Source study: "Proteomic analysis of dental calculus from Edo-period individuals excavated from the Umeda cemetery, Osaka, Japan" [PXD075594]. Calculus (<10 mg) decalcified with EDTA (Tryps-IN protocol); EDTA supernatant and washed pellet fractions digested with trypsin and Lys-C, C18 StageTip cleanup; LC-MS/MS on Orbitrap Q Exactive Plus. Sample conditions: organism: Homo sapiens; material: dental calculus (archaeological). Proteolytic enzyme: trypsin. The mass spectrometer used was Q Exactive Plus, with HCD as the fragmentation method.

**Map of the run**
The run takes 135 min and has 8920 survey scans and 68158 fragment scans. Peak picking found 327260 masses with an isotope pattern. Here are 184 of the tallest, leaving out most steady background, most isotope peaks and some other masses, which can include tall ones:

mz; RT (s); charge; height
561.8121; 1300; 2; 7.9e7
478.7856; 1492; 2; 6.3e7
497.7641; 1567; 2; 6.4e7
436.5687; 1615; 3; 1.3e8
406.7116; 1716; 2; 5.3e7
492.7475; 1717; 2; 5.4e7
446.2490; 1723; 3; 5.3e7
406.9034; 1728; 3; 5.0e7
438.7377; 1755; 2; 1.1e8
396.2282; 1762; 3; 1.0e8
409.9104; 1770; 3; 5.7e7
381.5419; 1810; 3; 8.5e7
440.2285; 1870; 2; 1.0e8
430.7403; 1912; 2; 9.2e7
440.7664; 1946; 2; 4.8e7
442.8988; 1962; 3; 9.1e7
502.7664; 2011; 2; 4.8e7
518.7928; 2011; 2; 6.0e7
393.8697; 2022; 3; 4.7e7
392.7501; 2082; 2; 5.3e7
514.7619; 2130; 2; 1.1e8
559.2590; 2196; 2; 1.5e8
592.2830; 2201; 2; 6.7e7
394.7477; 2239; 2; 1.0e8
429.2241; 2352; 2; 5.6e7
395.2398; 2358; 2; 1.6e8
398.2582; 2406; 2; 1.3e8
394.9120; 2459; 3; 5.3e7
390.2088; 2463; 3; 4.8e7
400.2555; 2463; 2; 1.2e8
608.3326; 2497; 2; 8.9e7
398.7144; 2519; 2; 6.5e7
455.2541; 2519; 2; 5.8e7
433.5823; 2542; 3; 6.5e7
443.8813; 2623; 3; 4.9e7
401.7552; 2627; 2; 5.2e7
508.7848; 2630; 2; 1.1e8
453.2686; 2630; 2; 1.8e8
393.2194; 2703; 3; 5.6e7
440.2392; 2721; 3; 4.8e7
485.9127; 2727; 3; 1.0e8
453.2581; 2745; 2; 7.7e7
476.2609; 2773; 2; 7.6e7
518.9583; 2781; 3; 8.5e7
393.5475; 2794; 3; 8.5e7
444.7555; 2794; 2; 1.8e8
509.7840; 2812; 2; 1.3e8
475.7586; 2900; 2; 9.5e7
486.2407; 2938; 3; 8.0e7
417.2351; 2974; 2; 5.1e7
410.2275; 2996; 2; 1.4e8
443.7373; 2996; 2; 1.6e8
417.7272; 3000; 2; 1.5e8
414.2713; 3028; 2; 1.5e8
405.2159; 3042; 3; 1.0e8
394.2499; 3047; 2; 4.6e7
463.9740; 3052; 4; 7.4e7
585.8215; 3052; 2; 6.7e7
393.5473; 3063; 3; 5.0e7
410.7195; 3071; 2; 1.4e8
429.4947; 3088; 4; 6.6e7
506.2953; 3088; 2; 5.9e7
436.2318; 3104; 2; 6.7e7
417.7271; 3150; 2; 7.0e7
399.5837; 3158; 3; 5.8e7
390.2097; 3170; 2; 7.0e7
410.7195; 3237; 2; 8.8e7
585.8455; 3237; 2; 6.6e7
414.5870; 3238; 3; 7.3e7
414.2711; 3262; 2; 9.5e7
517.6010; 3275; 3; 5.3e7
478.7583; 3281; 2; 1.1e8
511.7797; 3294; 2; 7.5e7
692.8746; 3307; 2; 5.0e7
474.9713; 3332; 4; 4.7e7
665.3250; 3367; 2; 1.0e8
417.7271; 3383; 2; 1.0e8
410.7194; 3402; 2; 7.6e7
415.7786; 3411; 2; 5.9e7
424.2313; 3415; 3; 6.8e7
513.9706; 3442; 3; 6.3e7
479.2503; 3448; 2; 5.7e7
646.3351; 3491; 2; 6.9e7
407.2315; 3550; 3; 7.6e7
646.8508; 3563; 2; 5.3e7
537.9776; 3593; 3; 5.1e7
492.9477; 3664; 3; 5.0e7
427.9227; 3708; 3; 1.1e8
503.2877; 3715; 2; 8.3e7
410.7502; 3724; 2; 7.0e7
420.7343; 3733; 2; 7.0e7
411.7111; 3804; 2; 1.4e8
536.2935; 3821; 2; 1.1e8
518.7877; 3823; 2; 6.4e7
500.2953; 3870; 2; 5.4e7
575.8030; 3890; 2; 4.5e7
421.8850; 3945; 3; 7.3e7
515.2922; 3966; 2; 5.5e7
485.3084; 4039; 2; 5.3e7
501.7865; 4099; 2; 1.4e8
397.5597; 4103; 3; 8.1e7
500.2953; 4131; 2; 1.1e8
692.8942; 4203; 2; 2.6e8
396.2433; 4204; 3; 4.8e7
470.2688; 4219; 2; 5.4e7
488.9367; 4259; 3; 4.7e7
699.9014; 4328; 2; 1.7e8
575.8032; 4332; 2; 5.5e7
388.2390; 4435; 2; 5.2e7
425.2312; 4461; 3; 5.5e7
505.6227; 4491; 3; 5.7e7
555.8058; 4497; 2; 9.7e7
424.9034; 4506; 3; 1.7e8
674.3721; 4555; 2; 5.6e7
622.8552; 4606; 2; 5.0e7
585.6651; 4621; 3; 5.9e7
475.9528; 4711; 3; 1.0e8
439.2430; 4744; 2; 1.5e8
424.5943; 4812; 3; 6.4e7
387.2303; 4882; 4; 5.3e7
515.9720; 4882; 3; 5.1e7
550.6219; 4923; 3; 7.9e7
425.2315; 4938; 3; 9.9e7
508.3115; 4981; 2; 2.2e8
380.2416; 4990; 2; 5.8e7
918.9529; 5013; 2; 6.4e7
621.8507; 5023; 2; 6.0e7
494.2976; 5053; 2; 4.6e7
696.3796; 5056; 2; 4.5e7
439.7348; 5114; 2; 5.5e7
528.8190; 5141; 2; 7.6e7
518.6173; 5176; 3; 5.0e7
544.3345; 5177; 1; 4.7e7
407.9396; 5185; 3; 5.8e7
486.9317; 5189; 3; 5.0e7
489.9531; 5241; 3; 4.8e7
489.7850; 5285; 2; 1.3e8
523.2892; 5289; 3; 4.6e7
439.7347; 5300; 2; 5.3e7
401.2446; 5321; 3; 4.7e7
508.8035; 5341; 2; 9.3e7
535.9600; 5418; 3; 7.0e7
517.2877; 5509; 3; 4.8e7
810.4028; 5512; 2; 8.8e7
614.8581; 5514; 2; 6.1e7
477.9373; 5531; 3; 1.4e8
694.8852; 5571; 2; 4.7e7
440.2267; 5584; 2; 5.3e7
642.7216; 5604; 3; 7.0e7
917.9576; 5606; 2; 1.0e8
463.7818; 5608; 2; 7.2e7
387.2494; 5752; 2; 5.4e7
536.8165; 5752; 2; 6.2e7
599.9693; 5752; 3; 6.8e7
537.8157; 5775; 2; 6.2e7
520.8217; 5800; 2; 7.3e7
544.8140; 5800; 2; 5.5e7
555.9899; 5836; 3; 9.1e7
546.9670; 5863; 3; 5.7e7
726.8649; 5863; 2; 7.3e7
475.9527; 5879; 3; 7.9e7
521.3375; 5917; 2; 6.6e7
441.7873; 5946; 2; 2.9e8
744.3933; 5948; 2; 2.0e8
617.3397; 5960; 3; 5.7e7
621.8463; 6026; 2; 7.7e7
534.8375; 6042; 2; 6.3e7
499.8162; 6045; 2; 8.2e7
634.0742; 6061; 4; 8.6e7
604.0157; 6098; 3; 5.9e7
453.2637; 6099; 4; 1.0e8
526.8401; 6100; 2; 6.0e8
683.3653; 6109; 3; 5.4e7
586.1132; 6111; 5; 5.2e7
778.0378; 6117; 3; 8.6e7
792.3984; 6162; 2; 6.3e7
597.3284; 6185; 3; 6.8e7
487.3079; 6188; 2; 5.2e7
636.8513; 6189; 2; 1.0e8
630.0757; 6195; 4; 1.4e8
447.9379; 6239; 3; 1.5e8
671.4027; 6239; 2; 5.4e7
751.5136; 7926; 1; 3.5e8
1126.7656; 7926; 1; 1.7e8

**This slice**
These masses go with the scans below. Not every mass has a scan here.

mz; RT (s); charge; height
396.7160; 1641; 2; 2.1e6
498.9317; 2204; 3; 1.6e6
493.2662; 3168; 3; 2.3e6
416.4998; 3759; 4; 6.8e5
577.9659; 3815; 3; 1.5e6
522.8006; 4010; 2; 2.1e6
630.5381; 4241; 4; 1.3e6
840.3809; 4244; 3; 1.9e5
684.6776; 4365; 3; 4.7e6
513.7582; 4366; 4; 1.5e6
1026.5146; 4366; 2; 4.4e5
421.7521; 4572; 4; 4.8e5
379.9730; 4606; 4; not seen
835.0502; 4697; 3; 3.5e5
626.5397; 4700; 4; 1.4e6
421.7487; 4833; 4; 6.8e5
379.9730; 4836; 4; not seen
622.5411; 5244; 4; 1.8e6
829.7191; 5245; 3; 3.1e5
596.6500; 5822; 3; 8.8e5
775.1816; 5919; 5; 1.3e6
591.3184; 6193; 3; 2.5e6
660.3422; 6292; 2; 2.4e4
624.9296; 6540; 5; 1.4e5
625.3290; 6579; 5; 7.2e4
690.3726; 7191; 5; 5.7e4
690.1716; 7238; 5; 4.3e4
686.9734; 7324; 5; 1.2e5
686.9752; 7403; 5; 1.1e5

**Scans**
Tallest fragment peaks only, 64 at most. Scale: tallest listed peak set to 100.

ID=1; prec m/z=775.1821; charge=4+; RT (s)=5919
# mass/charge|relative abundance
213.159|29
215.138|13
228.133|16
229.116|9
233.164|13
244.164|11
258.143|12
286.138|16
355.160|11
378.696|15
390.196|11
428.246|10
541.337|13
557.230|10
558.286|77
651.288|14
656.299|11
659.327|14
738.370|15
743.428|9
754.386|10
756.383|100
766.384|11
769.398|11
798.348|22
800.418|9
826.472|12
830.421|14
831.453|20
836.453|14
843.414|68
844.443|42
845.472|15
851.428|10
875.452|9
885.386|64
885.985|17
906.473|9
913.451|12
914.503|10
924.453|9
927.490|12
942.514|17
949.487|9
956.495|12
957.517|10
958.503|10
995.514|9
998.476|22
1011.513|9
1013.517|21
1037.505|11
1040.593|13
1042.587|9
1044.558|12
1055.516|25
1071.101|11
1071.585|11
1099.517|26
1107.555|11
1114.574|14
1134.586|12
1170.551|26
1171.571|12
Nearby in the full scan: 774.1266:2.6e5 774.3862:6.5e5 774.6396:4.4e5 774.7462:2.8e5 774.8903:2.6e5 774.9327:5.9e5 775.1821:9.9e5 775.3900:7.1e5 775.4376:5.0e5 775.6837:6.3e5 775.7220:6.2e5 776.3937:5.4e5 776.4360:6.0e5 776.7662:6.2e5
Explained peaks: 258.143 is VTG internal | 286.138 is SPT internal | 355.160 is PAGE internal | 378.696 is y8(2+) | 390.196 is y4 | 428.246 is b4 | 541.337 is b5 | 558.286 is y6 | 659.327 is y7 | 738.370 is y8-18 | 743.428 is b7 | 756.383 is y8 | 826.472 is b8-18 | 836.453 is b16(2+) | 843.414 is y9 | 885.985 is b17(2+) | 942.514 is b18(2+) | 956.495 is y10 | 995.514 is y11-18 | 1013.517 is y11 | 1042.587 is b10 | 1071.101 is b21(2+) | 1114.574 is y12
Ranking: {"AKIDITTTPTETTGKLVLVTGISPTPAGEGK as its M+1 isotope": 0.90}

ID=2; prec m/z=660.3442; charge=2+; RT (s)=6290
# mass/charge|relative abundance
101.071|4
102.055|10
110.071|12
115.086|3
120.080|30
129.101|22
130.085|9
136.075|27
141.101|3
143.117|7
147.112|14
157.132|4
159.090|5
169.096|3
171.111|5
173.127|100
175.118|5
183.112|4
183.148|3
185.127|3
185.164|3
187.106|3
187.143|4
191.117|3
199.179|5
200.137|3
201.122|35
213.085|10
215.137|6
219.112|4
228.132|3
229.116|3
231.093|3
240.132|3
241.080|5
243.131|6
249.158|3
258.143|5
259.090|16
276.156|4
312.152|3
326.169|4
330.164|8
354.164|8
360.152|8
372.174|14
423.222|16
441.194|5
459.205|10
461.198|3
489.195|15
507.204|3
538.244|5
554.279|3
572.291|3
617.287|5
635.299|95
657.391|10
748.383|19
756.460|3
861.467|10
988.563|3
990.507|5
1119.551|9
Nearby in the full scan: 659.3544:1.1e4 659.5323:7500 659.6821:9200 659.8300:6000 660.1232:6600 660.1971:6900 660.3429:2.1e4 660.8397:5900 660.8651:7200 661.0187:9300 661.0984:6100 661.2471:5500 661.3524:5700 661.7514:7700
Explained peaks: 102.055 is immonium E | 120.080 is immonium F | 129.101 is y1-18 | 130.085 is y1-17 | 147.112 is y1 | 173.127 is a2 | 183.112 is b2-18 | 201.122 is b2 | 213.085 is PD internal | 215.137 is IE-28 internal | 241.080 is EE-18 internal | 243.131 is IE internal | 258.143 is y2-18 | 259.090 is EE internal | 276.156 is y2 | 312.152 is b3-18 | 326.169 is IPD internal | 330.164 is b3 | 354.164 is IEE-18 internal | 360.152 is PDF internal | 372.174 is IEE internal | 423.222 is y3 | 441.194 is b4-18 | 459.205 is b4 | 489.195 is PDFE internal | 538.244 is y4 | 554.279 is b5-18 | 572.291 is b5 | 617.287 is y5-18 | 635.299 is y5 | 748.383 is y6 | 861.467 is y7 | 990.507 is y8 | 1119.551 is y9
Ranking: {"SIEELIPDFEK": 0.90}

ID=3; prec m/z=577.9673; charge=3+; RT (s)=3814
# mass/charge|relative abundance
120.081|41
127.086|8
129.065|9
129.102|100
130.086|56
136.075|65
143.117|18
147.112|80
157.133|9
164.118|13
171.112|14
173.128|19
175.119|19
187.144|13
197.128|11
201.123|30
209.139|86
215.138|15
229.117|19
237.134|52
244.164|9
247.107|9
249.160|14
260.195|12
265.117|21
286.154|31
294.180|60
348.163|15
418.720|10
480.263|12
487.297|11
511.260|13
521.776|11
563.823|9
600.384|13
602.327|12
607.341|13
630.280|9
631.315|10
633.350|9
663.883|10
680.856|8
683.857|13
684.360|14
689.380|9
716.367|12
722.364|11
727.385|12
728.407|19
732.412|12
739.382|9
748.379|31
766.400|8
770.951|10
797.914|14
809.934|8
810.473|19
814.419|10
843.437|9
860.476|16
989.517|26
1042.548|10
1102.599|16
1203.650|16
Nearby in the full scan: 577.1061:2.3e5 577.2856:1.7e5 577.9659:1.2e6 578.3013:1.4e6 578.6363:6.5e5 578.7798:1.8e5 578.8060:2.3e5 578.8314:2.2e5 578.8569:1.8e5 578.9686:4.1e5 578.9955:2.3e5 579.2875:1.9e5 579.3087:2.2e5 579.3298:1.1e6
Explained peaks: 129.102 is y1-18 | 130.086 is y1-17 | 136.075 is immonium Y | 147.112 is y1 | 187.144 is TL-28 internal | 197.128 is TL-18 internal | 201.123 is VE-28 internal | 209.139 is a2 | 215.138 is TL internal | 229.117 is VE internal | 237.134 is b2 | 247.107 is YT-18 internal | 260.195 is y2 | 265.117 is YT internal | 348.163 is b3-18 | 602.327 is y10(2+) | 630.280 is b5 | 633.350 is y5 | 683.857 is y11(2+) | 684.360 is y11(2+) M+1 | 732.412 is y6 | 739.382 is y12-18(2+) | 748.379 is y12(2+) | 797.914 is y13(2+) | 843.437 is y7-17 | 860.476 is y7 | 989.517 is y8 | 1102.599 is y9 | 1203.650 is y10
Ranking: {"HVEYTLEQVRGC[Carbamidomethyl]LK": 0.99}

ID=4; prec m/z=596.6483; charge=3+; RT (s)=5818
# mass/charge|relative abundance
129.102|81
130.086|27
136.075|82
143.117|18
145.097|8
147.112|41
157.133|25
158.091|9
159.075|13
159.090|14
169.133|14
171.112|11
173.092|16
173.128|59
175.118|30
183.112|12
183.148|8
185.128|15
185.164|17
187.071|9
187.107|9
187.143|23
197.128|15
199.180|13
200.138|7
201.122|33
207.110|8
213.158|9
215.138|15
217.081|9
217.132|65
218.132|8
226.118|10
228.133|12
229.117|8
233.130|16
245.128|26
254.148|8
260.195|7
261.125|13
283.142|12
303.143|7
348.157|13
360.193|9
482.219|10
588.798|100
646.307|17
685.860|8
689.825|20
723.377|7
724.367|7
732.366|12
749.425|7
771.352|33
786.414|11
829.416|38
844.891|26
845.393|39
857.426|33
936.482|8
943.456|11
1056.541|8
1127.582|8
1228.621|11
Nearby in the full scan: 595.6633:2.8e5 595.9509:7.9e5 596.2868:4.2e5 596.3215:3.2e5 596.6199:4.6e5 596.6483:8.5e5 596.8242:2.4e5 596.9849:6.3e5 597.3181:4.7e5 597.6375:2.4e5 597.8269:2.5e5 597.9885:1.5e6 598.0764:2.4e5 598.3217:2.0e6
Explained peaks: 129.102 is y1-18 | 130.086 is y1-17 | 136.075 is immonium Y | 147.112 is y1 | 173.128 is a2 | 183.112 is b2-18 | 201.122 is b2 | 348.157 is b3 | 360.193 is M[Oxidation]LV internal | 482.219 is y4 | 588.798 is b11-17(2+) | 732.366 is y6 | 829.416 is y7 | 943.456 is y8 | 1056.541 is y9 | 1127.582 is y10 | 1228.621 is y11
Ranking: {"SLM[Oxidation]LVTALNPHIGYDK": 0.99}

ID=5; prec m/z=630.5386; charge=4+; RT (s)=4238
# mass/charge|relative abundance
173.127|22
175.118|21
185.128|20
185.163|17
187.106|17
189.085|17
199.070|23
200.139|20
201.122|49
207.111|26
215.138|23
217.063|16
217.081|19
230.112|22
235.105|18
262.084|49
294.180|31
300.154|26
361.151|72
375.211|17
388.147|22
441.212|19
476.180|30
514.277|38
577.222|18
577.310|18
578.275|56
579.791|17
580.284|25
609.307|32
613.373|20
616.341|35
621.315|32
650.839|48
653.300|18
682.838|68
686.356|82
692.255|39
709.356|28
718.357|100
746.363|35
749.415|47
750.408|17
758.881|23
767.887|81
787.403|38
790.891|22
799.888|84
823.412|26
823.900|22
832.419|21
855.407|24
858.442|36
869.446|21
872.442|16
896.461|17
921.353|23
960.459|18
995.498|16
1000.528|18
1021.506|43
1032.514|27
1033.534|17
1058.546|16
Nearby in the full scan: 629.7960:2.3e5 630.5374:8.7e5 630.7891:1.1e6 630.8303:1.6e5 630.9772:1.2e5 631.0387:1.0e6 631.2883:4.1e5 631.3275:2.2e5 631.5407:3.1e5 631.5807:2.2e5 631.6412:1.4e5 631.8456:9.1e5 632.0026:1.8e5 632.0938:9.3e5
Explained peaks: 262.084 is b2 | 294.180 is y2 | 361.151 is b3 | 441.212 is y3 | 476.180 is b4 | 514.277 is y4-64 | 577.222 is b5 | 577.310 is y10-64(2+) | 578.275 is y4 | 609.307 is y10(2+) | 650.839 is y11-64(2+) | 682.838 is y11(2+) | 686.356 is y12-64(2+) | 692.255 is b6 | 709.356 is y12-18(2+) | 718.357 is y12(2+) | 767.887 is y13-64(2+) | 790.891 is y13-18(2+) | 799.888 is y13(2+) | 855.407 is y14-17(2+) | 896.461 is y8-64 | 921.353 is b8 | 960.459 is y8
Ranking: {"M[Oxidation]NVDTDTQYAFTRPVADHM[Oxidation]FK": 0.99}

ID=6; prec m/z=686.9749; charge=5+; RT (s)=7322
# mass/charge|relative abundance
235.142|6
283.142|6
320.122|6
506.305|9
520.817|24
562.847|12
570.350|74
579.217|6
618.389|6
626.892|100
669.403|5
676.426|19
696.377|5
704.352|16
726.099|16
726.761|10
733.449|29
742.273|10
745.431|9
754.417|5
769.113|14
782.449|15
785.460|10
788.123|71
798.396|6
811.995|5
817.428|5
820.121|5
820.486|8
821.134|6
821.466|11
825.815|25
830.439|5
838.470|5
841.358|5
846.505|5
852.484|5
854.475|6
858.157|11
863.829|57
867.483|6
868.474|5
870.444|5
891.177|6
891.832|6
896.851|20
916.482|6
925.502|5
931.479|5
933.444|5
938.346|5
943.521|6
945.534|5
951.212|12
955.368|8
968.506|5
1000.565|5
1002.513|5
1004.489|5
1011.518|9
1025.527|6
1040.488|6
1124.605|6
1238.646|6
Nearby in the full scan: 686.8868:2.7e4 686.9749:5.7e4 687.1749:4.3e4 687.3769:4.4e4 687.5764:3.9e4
Explained peaks: 320.122 is DGF internal | 520.817 is y9(2+) | 570.350 is y10(2+) | 579.217 is b6 | 618.389 is y11-17(2+) | 626.892 is y11(2+) | 676.426 is y12(2+) | 726.099 is y20(3+) | 733.449 is y13(2+) | 742.273 is b7 | 769.113 is y21(3+) | 785.460 is y7 | 788.123 is y22(3+) | 825.815 is y23(3+) | 841.358 is b8 | 863.829 is y24(3+) | 896.851 is y25(3+) | 933.444 is b18(2+) | 951.212 is y26(3+)
Ranking: {"AGMDGFYVNLGEALRDVGVNVLVVRPGQVRTK as its M+1 isotope": 0.85}

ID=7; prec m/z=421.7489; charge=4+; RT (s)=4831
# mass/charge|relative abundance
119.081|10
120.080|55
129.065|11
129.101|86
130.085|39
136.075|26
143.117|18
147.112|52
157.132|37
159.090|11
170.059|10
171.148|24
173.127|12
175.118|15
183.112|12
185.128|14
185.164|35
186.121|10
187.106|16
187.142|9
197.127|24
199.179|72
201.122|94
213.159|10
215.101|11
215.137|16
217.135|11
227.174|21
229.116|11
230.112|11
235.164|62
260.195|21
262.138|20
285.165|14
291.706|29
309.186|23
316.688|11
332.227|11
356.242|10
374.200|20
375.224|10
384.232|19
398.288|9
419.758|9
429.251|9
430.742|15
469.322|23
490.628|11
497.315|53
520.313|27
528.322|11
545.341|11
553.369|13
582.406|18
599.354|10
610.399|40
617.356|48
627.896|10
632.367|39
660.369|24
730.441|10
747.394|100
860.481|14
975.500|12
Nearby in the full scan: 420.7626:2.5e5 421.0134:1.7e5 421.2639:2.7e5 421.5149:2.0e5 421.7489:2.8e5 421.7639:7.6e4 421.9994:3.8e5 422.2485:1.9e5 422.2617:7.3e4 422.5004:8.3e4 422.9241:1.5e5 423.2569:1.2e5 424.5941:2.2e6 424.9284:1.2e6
Explained peaks: 129.065 is b2 | 129.101 is y1-18 | 130.085 is y1-17 | 147.112 is y1 | 260.195 is y2 | 285.165 is b3 | 316.688 is y5(2+) | 374.200 is y6(2+) | 384.232 is b4 | 430.742 is y7(2+) | 469.322 is a5 | 497.315 is b5 | 545.341 is y4 | 582.406 is a6 | 610.399 is b6 | 632.367 is y5 | 747.394 is y6 | 860.481 is y7 | 975.500 is y8
Ranking: {"AGRVILVDIN[Deamidated]SERLK": 0.99}

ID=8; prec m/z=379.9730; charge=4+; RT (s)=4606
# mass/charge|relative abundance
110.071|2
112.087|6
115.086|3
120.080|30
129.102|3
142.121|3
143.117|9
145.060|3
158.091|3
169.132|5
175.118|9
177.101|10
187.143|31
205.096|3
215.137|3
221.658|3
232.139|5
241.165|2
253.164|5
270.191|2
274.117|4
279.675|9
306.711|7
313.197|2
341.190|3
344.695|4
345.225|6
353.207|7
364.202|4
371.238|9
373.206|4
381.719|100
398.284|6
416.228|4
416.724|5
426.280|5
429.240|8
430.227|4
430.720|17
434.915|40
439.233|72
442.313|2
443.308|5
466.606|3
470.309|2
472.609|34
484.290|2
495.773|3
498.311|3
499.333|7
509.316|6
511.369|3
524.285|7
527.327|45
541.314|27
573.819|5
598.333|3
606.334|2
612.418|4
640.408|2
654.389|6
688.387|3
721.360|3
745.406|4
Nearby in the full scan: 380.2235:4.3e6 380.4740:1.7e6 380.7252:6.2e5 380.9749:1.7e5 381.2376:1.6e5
Explained peaks: 112.087 is immonium R-17 | 120.080 is immonium F | 158.091 is y1-17 | 175.118 is y1 | 177.101 is GF-28 internal | 187.143 is a2 | 205.096 is GF internal | 215.137 is b2 | 232.139 is y2 | 270.191 is IR internal | 279.675 is y5(2+) | 313.197 is RVG internal | 344.695 is y6-17(2+) | 345.225 is y3 | 353.207 is y6(2+) | 371.238 is b3 | 373.206 is y7-17(2+) | 381.719 is y7(2+) | 426.280 is IRVG internal | 430.720 is y8-17(2+) | 434.915 is y12(3+) | 439.233 is y8(2+) | 442.313 is a4 | 470.309 is b4 | 472.609 is y13(3+) | 495.773 is y9(2+) | 499.333 is a5 | 509.316 is b5-18 | 524.285 is y10(2+) | 527.327 is b5 | 541.314 is y5-17 | 573.819 is y11(2+) | 612.418 is a6 | 640.408 is b6 | 688.387 is y6-17 | 745.406 is y7-17
Ranking: {"TIRVGIN[Deamidated]GFGRIGR": 0.99}

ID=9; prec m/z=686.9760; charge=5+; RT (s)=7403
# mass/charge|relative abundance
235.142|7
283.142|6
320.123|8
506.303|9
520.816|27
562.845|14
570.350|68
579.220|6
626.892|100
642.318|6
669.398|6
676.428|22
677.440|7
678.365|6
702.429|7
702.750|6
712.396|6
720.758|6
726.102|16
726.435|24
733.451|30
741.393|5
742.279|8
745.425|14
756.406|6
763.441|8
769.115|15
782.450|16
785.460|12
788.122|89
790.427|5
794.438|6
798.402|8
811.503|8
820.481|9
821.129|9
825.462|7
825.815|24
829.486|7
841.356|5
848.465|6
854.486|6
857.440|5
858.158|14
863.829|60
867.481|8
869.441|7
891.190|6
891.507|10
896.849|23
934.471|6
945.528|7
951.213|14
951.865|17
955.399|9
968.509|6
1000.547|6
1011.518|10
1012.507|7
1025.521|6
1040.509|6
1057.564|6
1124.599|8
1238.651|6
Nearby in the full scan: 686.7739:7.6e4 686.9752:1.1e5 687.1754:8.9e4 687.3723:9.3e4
Explained peaks: 320.123 is DGF internal | 520.816 is y9(2+) | 570.350 is y10(2+) | 579.220 is b6 | 626.892 is y11(2+) | 676.428 is y12(2+) | 702.429 is y19(3+) | 726.102 is y20(3+) | 726.435 is y20(3+) M+1 | 733.451 is y13(2+) | 742.279 is b7 | 769.115 is y21(3+) | 785.460 is y7 | 788.122 is y22(3+) | 811.503 is y15(2+) | 825.815 is y23(3+) | 841.356 is b8 | 863.829 is y24(3+) | 896.849 is y25(3+) | 951.213 is y26(3+) | 955.399 is b9 | 1057.564 is y29(3+)
Ranking: {"AGMDGFYVNLGEALRDVGVNVLVVRPGQVRTK as its M+1 isotope": 0.90}

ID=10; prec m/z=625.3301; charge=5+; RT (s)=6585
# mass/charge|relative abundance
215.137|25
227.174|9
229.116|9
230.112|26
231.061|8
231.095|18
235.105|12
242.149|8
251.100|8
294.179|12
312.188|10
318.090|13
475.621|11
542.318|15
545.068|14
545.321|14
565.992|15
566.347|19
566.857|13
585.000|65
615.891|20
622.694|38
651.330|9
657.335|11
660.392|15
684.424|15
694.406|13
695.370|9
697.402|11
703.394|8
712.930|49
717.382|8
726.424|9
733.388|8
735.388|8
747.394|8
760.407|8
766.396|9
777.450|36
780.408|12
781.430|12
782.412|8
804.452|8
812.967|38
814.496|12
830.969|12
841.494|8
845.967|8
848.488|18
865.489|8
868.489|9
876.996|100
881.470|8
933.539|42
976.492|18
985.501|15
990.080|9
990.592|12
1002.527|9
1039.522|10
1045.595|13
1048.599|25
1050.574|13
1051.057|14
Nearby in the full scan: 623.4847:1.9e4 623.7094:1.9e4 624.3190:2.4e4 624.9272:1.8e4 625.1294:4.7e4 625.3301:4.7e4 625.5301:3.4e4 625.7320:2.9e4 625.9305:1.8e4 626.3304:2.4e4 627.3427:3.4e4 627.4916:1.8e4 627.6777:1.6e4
Explained peaks: 215.137 is TL internal | 227.174 is LL internal | 230.112 is b2 | 231.061 is DD internal | 235.105 is SF internal | 242.149 is QL internal | 251.100 is YS internal | 294.179 is PTL-18 internal | 312.188 is PTL internal | 318.090 is SDD internal | 475.621 is y12(3+) | 542.318 is y14(3+) | 565.992 is y15(3+) | 585.000 is y16(3+) | 615.891 is y10(2+) | 622.694 is y17(3+) | 660.392 is y18(3+) | 684.424 is y11(2+) | 712.930 is y12(2+) | 726.424 is y20(3+) | 777.450 is y13(2+) | 804.452 is y14-17(2+) | 812.967 is y14(2+) | 848.488 is y15(2+) | 868.489 is y16-17(2+) | 876.996 is y16(2+) | 933.539 is y17(2+) | 990.080 is y18(2+)
Ranking: {"TQYSFSDDPTLLGAAEGHVLHVRQLLPR as its M+2 isotope": 0.85}

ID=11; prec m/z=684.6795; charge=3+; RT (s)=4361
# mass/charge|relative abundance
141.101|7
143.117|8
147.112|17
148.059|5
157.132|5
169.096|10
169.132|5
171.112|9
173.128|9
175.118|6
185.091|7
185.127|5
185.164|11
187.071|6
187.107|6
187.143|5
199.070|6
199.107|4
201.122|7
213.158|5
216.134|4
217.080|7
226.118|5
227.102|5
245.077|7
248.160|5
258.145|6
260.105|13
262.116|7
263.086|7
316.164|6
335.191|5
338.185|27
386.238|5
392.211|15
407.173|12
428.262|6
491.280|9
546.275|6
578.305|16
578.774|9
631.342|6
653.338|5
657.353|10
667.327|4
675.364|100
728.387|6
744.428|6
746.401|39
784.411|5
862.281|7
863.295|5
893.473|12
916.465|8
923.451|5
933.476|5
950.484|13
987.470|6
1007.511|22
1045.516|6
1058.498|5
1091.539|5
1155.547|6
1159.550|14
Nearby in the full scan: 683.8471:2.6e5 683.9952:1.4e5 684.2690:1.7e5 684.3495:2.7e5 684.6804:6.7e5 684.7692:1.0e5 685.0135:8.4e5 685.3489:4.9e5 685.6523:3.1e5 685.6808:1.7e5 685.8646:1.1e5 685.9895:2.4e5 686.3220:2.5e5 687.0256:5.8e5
Explained peaks: 141.101 is AP-28 internal | 143.117 is GL-28 internal | 147.112 is y1 | 169.096 is AP internal | 171.112 is GL internal | 173.128 is LS-28 internal | 185.091 is PS internal | 187.071 is EG internal | 187.107 is SV internal | 199.107 is b2-17 | 201.122 is LS internal | 216.134 is b2 | 217.080 is DE-28 internal | 245.077 is DE internal | 248.160 is y2 | 258.145 is GLS internal | 262.116 is GGF internal | 316.164 is FAP internal | 335.191 is y3 | 338.185 is y7(2+) | 386.238 is b4 | 392.211 is y4 | 491.280 is y5 | 578.305 is y6 | 631.342 is b7 | 657.353 is y7-18 | 675.364 is y7 | 728.387 is y8-18 | 744.428 is b8 | 746.401 is y8 | 784.411 is b9-17 | 893.473 is y9 | 916.465 is b10 | 933.476 is y10-17 | 950.484 is y10 | 1007.511 is y11 | 1045.516 is b11 | 1159.550 is b13
Ranking: {"SKGLSTGLGDEGGFAPSVGSTK": 0.99}

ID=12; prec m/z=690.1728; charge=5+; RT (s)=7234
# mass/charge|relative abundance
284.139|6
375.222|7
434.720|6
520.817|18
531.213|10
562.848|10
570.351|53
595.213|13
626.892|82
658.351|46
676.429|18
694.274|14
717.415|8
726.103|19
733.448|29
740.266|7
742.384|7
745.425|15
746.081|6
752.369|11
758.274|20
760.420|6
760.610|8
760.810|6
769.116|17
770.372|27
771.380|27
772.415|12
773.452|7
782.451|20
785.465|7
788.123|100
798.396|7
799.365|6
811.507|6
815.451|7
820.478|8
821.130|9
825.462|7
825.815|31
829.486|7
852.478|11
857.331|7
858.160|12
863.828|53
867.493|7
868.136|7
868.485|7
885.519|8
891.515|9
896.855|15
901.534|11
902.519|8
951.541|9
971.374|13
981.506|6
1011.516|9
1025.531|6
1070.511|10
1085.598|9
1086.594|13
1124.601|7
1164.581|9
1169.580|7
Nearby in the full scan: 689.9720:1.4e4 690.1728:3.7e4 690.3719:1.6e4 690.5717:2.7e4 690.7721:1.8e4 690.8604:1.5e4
Explained peaks: 520.817 is y9(2+) | 531.213 is b6-64 | 570.351 is y10(2+) | 595.213 is b6 | 626.892 is y11(2+) | 676.429 is y12(2+) | 694.274 is b7-64 | 726.103 is y20(3+) | 733.448 is y13(2+) | 740.266 is b7-18 | 758.274 is b7 | 769.116 is y21(3+) | 785.465 is y7 | 788.123 is y22(3+) | 825.815 is y23(3+) | 863.828 is y24(3+) | 896.855 is y25(3+)
Ranking: {"AGM[Oxidation]DGFYVNLGEALRDVGVNVLVVRPGQVRTK as its M+1 isotope": 0.85}

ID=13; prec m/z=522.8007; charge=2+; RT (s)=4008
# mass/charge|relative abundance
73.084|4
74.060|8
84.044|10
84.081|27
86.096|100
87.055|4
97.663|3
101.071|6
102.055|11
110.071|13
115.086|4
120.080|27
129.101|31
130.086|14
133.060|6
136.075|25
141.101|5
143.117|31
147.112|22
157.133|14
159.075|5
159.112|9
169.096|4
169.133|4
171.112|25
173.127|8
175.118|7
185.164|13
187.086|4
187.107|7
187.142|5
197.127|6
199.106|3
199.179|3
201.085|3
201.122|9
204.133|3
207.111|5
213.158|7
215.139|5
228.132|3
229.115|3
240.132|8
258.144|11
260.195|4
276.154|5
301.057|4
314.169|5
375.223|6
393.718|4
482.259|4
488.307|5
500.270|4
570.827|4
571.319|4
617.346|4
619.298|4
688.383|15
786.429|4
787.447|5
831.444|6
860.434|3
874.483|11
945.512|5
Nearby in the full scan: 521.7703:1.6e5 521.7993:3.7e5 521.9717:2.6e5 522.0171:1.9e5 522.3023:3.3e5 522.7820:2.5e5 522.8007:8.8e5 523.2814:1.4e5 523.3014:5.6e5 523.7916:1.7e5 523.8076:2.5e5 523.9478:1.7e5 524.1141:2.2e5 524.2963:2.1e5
Explained peaks: 84.044 is immonium E-18 | 84.081 is immonium K-17 | 86.096 is immonium L/I | 102.055 is immonium E | 129.101 is y1-18 | 130.086 is y1-17 | 143.117 is a2 | 147.112 is y1 | 159.075 is AS internal | 159.112 is SV-28 internal | 169.096 is SV-18 internal | 171.112 is b2 | 185.164 is LV-28 internal | 187.107 is SV internal | 201.085 is AE internal | 201.122 is VE-28 internal | 213.158 is LV internal | 229.115 is VE internal | 240.132 is b3-18 | 258.144 is b3 | 276.154 is y2 | 314.169 is AEL internal | 375.223 is y3 | 488.307 is y4 | 617.346 is y5 | 688.383 is y6 | 787.447 is y7 | 874.483 is y8 | 945.512 is y9
Ranking: {"VASVAELVEK": 0.99}

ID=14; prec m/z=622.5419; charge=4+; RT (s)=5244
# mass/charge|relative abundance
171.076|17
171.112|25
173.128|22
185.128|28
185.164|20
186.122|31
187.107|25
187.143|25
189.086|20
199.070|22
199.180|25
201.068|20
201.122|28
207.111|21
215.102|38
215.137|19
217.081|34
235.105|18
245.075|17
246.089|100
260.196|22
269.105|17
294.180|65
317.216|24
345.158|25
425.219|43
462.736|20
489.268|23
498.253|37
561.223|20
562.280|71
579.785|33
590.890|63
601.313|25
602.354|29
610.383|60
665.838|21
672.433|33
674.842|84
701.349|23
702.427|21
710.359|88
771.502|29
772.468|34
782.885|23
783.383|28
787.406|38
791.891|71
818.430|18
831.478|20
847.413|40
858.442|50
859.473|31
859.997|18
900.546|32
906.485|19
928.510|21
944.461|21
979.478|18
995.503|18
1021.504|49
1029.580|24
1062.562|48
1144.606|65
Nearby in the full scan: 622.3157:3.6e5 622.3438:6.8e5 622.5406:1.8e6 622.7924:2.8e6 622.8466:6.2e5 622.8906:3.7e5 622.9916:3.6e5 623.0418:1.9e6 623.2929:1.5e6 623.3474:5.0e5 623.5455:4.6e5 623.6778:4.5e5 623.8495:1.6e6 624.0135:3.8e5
Explained peaks: 246.089 is b2 | 294.180 is y2 | 345.158 is b3 | 425.219 is y3 | 562.280 is y4 | 601.313 is y10(2+) | 665.838 is y11-18(2+) | 674.842 is y11(2+) | 701.349 is y12-18(2+) | 710.359 is y12(2+) | 782.885 is y13-18(2+) | 783.383 is y13-17(2+) | 791.891 is y13(2+) | 847.413 is y7 | 944.461 is y8
Ranking: {"MNVDTDTQYAFTRPVADHMFK": 0.99}

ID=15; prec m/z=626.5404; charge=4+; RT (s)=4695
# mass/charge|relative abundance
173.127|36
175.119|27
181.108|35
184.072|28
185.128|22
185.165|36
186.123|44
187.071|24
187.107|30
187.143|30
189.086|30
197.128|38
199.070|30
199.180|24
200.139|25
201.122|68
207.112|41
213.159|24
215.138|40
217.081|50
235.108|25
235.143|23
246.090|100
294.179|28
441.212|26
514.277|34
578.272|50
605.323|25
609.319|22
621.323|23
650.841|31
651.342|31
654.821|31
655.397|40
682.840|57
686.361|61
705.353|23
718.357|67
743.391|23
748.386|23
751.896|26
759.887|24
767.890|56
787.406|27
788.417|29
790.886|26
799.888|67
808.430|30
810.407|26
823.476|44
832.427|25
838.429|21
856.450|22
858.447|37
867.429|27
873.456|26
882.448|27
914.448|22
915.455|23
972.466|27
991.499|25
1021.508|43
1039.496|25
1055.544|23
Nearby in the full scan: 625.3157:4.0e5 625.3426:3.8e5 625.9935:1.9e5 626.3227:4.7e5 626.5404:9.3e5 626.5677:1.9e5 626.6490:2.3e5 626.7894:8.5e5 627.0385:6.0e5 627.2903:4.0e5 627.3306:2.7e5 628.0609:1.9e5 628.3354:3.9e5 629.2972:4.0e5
Relative to scan 5, the neutral mass is about 15.99 Da lighter. The peaks in common include that scan's y2, y3, y4, y11(2+), y12(2+) and y13(2+). Moved by the same mass: that scan's b2 to 246.090.
Explained peaks: 246.090 is b2 | 294.179 is y2 | 441.212 is y3 | 514.277 is y4-64 | 578.272 is y4 | 650.841 is y11-64(2+) | 651.342 is y11-64(2+) M+1 | 682.840 is y11(2+) | 686.361 is y12-64(2+) | 718.357 is y12(2+) | 767.890 is y13-64(2+) | 790.886 is y13-18(2+) | 799.888 is y13(2+) | 882.448 is y15-64(2+) | 914.448 is y15(2+)
Ranking: {"MNVDTDTQYAFTRPVADHM[Oxidation]FK": 0.90}

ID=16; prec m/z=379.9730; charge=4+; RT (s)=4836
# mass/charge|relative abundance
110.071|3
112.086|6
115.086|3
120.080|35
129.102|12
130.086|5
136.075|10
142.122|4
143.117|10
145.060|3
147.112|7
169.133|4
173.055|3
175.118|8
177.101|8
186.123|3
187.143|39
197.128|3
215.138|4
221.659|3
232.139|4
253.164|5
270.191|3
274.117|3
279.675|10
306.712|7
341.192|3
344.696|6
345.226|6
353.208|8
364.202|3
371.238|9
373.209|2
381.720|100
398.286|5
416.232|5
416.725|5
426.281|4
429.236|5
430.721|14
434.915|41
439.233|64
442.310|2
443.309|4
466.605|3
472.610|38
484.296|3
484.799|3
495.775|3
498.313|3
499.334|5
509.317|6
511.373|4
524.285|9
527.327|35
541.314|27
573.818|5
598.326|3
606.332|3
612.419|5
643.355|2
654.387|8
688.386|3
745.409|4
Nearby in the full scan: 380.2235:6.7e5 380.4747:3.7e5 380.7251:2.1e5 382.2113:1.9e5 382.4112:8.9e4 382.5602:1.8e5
The same precursor as scan 8, but 4 min later. Recurring here: scan 8's y6(2+), y7(2+), y8(2+), y9(2+), y10(2+), y11(2+), y12(3+) and y13(3+).
Explained peaks: 112.086 is immonium R-17 | 120.080 is immonium F | 145.060 is N[Deamidated]G-28 internal | 173.055 is N[Deamidated]G internal | 175.118 is y1 | 186.123 is b3(2+) | 187.143 is a2 | 197.128 is b2-18 | 215.138 is b2 | 232.139 is y2 | 270.191 is IR internal | 279.675 is y5(2+) | 344.696 is y6-17(2+) | 345.226 is y3 | 353.208 is y6(2+) | 371.238 is b3 | 373.209 is y7-17(2+) | 381.720 is y7(2+) | 426.281 is IRVG internal | 430.721 is y8-17(2+) | 434.915 is y12(3+) | 439.233 is y8(2+) | 472.610 is y13(3+) | 484.296 is y4-17 | 495.775 is y9(2+) | 499.334 is a5 | 509.317 is b5-18 | 524.285 is y10(2+) | 527.327 is b5 | 541.314 is y5-17 | 573.818 is y11(2+) | 643.355 is y12-17(2+) | 688.386 is y6-17 | 745.409 is y7-17
Ranking: {"TIRVGIN[Deamidated]GFGRIGR": 0.99}

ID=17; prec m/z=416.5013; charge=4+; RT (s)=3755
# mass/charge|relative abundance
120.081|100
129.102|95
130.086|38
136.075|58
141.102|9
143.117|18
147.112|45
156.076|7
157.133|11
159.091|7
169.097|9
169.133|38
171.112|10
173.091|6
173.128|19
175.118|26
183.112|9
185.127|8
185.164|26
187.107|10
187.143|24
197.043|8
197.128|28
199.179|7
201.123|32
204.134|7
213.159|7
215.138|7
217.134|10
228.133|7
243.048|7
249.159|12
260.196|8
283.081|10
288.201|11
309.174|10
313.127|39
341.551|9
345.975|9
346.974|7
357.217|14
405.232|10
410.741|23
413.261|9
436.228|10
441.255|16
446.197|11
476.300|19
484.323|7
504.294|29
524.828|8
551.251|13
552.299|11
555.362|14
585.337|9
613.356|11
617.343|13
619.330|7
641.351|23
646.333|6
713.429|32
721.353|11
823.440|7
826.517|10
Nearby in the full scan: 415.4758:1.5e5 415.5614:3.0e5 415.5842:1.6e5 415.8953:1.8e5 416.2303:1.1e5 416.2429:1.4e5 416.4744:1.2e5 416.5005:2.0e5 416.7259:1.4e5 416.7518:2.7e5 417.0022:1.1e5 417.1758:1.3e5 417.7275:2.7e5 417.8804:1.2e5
Explained peaks: 120.081 is immonium F | 129.102 is y1-18 | 130.086 is y1-17 | 147.112 is y1 | 201.123 is y2-17 | 341.551 is y9(3+) | 357.217 is y6(2+) | 405.232 is b3 | 476.300 is a4 | 504.294 is b4 | 613.356 is a5 | 641.351 is b5 | 713.429 is y6 | 826.517 is y7
Ranking: {"RFTVHPVLPERIAK": 0.90}

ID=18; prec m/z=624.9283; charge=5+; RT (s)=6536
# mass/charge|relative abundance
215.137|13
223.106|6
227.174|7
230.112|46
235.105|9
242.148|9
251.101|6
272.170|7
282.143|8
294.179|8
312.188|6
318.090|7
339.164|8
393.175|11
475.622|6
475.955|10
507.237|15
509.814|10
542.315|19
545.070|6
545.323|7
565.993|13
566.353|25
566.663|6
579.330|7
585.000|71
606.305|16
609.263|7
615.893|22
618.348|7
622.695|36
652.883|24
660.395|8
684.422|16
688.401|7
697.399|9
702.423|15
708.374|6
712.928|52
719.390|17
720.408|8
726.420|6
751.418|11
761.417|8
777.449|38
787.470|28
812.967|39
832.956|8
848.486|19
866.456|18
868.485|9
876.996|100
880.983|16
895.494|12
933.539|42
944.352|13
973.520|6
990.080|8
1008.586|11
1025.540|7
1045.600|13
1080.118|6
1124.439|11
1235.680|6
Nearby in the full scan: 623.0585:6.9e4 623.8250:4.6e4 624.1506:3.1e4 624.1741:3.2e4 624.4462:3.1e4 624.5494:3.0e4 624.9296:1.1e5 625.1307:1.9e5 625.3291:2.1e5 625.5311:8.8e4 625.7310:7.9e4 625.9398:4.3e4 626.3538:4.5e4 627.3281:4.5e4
Explained peaks: 215.137 is TL internal | 223.106 is YS-28 internal | 227.174 is LL internal | 230.112 is b2 | 235.105 is SF internal | 242.148 is QL internal | 251.101 is YS internal | 272.170 is y2 | 294.179 is PTL-18 internal | 312.188 is PTL internal | 318.090 is SDD internal | 393.175 is b3 | 475.622 is y12(3+) | 475.955 is y12(3+) M+1 | 509.814 is y8(2+) | 542.315 is y14(3+) | 565.993 is y15(3+) | 566.353 is y9(2+) | 585.000 is y16(3+) | 609.263 is b5-18 | 615.893 is y10(2+) | 622.695 is y17(3+) | 660.395 is y18(3+) | 684.422 is y11(2+) | 712.928 is y12(2+) | 726.420 is y20(3+) | 777.449 is y13(2+) | 812.967 is y14(2+) | 848.486 is y15(2+) | 868.485 is y16-17(2+) | 876.996 is y16(2+) | 933.539 is y17(2+) | 944.352 is b8 | 990.080 is y18(2+) | 1080.118 is y20-18(2+) | 1124.439 is b10-18
Ranking: {"TQYSFSDDPTLLGAAEGHVLHVRQLLPR": 0.99}

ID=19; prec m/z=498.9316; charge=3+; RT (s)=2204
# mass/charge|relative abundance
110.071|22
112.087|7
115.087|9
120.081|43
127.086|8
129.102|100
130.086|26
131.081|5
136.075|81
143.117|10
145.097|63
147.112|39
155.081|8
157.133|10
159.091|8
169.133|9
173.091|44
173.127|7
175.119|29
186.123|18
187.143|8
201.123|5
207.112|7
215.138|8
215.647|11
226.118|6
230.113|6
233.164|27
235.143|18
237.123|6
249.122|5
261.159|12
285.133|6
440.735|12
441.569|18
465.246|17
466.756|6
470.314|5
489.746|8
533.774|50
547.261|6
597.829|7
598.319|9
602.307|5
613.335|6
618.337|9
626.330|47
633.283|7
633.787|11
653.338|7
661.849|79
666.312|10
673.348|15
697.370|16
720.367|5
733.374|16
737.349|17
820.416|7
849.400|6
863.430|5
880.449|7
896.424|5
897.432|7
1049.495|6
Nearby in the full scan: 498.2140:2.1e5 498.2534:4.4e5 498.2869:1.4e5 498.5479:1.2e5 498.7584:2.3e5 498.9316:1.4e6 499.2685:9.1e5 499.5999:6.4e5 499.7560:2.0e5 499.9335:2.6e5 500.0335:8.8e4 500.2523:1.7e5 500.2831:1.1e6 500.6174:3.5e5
Explained peaks: 112.087 is immonium R-17 | 136.075 is immonium Y | 145.097 is a2 | 155.081 is b2-18 | 159.091 is immonium W | 173.091 is b2 | 175.119 is y1 | 186.123 is GK internal | 215.647 is y3(2+) | 226.118 is b3-18 | 440.735 is y7(2+) | 441.569 is y11(3+) | 465.246 is y12(3+) | 533.774 is y8(2+) | 613.335 is y5-17 | 626.330 is y10(2+) | 653.338 is y11-17(2+) | 661.849 is y11(2+) | 697.370 is y12(2+) | 863.430 is y7-17
Ranking: {"TAAGKWSYAQ[Deamidated]VRR": 0.95}

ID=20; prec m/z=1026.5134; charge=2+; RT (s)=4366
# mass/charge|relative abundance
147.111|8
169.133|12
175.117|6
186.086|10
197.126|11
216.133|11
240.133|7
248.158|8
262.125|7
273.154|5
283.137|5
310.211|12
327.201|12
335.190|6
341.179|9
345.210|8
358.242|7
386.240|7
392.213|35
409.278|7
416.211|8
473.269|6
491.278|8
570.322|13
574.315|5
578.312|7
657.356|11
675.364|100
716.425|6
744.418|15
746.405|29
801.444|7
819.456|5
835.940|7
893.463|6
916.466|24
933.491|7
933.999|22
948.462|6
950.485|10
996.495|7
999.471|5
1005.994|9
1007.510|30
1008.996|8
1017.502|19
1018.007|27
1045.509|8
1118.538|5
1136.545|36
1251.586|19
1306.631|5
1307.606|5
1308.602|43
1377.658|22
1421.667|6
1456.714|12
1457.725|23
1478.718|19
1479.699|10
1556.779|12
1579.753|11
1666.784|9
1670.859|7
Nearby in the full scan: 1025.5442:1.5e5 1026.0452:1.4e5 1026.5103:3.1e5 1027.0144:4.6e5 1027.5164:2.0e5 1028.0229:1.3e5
Same neutral mass as scan 11, at another charge and at about the same time. Recurring here: scan 11's y4, y5, y6, y7, y8, y9, y10 and y11.
Explained peaks: 147.111 is y1 | 216.133 is b2 | 248.158 is y2 | 273.154 is b3 | 335.190 is y3 | 341.179 is PSVG internal | 358.242 is a4 | 386.240 is b4 | 392.213 is y4 | 473.269 is b5 | 491.278 is y5 | 574.315 is b6 | 578.312 is y6 | 657.356 is y7-18 | 675.364 is y7 | 716.425 is a8 | 744.418 is b8 | 746.405 is y8 | 801.444 is b9 | 893.463 is y9 | 916.466 is b10 | 950.485 is y10 | 1007.510 is y11 | 1017.502 is p-18(2+) | 1018.007 is p-17(2+) | 1045.509 is b11 | 1118.538 is y12-18 | 1136.545 is y12 | 1251.586 is y13 | 1306.631 is b14 | 1308.602 is y14 | 1377.658 is b15 | 1421.667 is y15 | 1456.714 is b16-18 | 1478.718 is y16 | 1579.753 is y17 | 1666.784 is y18
Ranking: {"SKGLSTGLGDEGGFAPSVGSTK": 0.99}

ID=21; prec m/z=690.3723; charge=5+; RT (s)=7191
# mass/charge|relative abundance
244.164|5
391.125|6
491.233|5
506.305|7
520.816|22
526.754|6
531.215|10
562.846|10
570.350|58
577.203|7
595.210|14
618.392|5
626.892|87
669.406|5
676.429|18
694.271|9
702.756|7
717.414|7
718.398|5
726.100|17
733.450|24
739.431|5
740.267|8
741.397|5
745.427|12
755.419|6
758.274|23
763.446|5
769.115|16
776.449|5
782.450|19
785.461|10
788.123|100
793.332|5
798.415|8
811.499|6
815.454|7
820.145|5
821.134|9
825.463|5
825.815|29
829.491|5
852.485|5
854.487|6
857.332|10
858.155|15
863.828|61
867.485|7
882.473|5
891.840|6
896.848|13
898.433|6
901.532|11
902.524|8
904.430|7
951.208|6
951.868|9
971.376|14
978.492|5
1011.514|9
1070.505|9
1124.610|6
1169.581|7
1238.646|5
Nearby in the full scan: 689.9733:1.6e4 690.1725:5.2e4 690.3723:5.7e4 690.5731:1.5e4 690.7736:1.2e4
Explained peaks: 391.125 is b4 | 520.816 is y9(2+) | 531.215 is b6-64 | 570.350 is y10(2+) | 577.203 is b6-18 | 595.210 is b6 | 626.892 is y11(2+) | 676.429 is y12(2+) | 726.100 is y20(3+) | 733.450 is y13(2+) | 740.267 is b7-18 | 758.274 is b7 | 769.115 is y21(3+) | 785.461 is y7 | 788.123 is y22(3+) | 811.499 is y15(2+) | 825.815 is y23(3+) | 857.332 is b8 | 863.828 is y24(3+) | 896.848 is y25(3+) | 951.208 is y26(3+) | 971.376 is b9
Ranking: {"AGM[Oxidation]DGFYVNLGEALRDVGVNVLVVRPGQVRTK as its M+2 isotope": 0.75, "AGM[Oxidation]DGFYVN[Deamidated]LGEALRDVGVNVLVVRPGQVRTK as its M+1 isotope": 0.15}
A deamidated peptide is hard to tell from a heavier isotope of the unmodified one.

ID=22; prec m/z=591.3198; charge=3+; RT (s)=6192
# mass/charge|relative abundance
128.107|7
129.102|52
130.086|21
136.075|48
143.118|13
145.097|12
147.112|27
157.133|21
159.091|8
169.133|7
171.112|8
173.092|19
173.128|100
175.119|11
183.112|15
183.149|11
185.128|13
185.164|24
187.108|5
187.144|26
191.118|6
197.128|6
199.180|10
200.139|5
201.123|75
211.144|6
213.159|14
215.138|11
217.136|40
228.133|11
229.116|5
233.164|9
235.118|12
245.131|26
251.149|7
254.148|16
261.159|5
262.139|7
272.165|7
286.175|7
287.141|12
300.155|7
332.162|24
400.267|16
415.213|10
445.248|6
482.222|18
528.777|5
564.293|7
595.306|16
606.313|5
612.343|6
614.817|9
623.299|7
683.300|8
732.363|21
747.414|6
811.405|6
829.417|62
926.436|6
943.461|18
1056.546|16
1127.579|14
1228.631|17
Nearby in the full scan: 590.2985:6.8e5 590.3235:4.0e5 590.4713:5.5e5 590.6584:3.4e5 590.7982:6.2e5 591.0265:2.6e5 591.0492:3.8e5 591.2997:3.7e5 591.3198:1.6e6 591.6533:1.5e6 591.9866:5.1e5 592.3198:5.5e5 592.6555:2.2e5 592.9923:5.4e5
Relative to scan 4, this peptide measures about 15.99 Da lighter. Shared peaks include scan 4's y1, y4, y6, y7, y8, y9, y10 and y11. Moved by the same mass: that scan's b3 to 332.162.
Explained peaks: 129.102 is y1-18 | 130.086 is y1-17 | 136.075 is immonium Y | 143.118 is IG-28 internal | 145.097 is TA-28 internal | 147.112 is y1 | 157.133 is AL-28 internal | 171.112 is IG internal | 173.092 is TA internal | 173.128 is a2 | 183.112 is b2-18 | 185.128 is AL internal | 185.164 is LV-28 internal | 200.139 is LN-28 internal | 201.123 is b2 | 213.159 is LV internal | 217.136 is LM-28 internal | 228.133 is LN internal | 235.118 is PH internal | 245.131 is LM internal | 251.149 is HI internal | 262.139 is y2 | 286.175 is TAL internal | 332.162 is b3 | 415.213 is y7(2+) | 445.248 is b4 | 482.222 is y4 | 528.777 is y9(2+) | 564.293 is y10(2+) | 595.306 is y5 | 614.817 is y11(2+) | 732.363 is y6 | 811.405 is y7-18 | 829.417 is y7 | 926.436 is y8-17 | 943.461 is y8 | 1056.546 is y9 | 1127.579 is y10 | 1228.631 is y11
Ranking: {"SLMLVTALNPHIGYDK": 0.99}

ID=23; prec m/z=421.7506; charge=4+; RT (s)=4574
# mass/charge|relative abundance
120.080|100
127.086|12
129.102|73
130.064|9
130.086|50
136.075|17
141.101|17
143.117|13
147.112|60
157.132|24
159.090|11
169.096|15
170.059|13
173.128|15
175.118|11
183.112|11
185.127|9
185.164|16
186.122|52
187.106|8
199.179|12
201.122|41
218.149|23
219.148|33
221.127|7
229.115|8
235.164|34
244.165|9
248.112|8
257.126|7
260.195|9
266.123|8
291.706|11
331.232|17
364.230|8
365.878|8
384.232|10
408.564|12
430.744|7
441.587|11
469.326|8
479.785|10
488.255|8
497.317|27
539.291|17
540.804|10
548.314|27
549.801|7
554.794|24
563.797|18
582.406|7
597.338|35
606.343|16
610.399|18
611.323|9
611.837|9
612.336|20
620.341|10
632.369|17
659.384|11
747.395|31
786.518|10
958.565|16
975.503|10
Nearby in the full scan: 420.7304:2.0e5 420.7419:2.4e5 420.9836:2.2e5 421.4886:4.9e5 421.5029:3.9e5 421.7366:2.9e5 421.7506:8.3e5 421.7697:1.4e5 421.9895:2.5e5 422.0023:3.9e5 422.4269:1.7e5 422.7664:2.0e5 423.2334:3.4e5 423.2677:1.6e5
Same precursor as scan 7, but 4 min earlier. The peaks in common include scan 7's b5, b6, y1, y2, y5, y6, y7(2+) and y8.
Explained peaks: 129.102 is y1-18 | 130.086 is y1-17 | 147.112 is y1 | 260.195 is y2 | 384.232 is b4 | 430.744 is y7(2+) | 488.255 is y8(2+) | 497.317 is b5 | 582.406 is a6 | 610.399 is b6 | 632.369 is y5 | 747.395 is y6 | 975.503 is y8
Ranking: {"AGRVILVDIN[Deamidated]SERLK": 0.99}

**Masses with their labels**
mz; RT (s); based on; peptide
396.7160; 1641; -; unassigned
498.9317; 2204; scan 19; TAAGKWSYAQ[Deamidated]VRR
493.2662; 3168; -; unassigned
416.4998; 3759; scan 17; RFTVHPVLPERIAK
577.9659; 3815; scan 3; HVEYTLEQVRGC[Carbamidomethyl]LK
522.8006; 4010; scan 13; VASVAELVEK
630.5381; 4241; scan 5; M[Oxidation]NVDTDTQYAFTRPVADHM[Oxidation]FK
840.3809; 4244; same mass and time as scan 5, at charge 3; M[Oxidation]NVDTDTQYAFTRPVADHM[Oxidation]FK
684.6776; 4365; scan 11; SKGLSTGLGDEGGFAPSVGSTK
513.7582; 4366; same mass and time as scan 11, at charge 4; SKGLSTGLGDEGGFAPSVGSTK
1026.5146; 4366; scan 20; SKGLSTGLGDEGGFAPSVGSTK
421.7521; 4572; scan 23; AGRVILVDIN[Deamidated]SERLK
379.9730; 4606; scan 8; TIRVGIN[Deamidated]GFGRIGR
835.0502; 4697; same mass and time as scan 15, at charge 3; MNVDTDTQYAFTRPVADHM[Oxidation]FK
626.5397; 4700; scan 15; MNVDTDTQYAFTRPVADHM[Oxidation]FK
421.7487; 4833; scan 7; AGRVILVDIN[Deamidated]SERLK
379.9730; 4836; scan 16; TIRVGIN[Deamidated]GFGRIGR
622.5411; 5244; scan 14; MNVDTDTQYAFTRPVADHMFK
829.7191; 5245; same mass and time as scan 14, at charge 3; MNVDTDTQYAFTRPVADHMFK
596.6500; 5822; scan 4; SLM[Oxidation]LVTALNPHIGYDK
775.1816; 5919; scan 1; AKIDITTTPTETTGKLVLVTGISPTPAGEGK as its M+1 isotope
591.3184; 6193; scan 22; SLMLVTALNPHIGYDK
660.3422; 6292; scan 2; SIEELIPDFEK
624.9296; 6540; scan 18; TQYSFSDDPTLLGAAEGHVLHVRQLLPR
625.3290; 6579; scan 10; TQYSFSDDPTLLGAAEGHVLHVRQLLPR as its M+2 isotope
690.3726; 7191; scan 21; AGM[Oxidation]DGFYVNLGEALRDVGVNVLVVRPGQVRTK as its M+2 isotope (uncertain)
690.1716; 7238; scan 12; AGM[Oxidation]DGFYVNLGEALRDVGVNVLVVRPGQVRTK as its M+1 isotope
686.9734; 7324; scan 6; AGMDGFYVNLGEALRDVGVNVLVVRPGQVRTK as its M+1 isotope
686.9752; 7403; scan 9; AGMDGFYVNLGEALRDVGVNVLVVRPGQVRTK as its M+1 isotope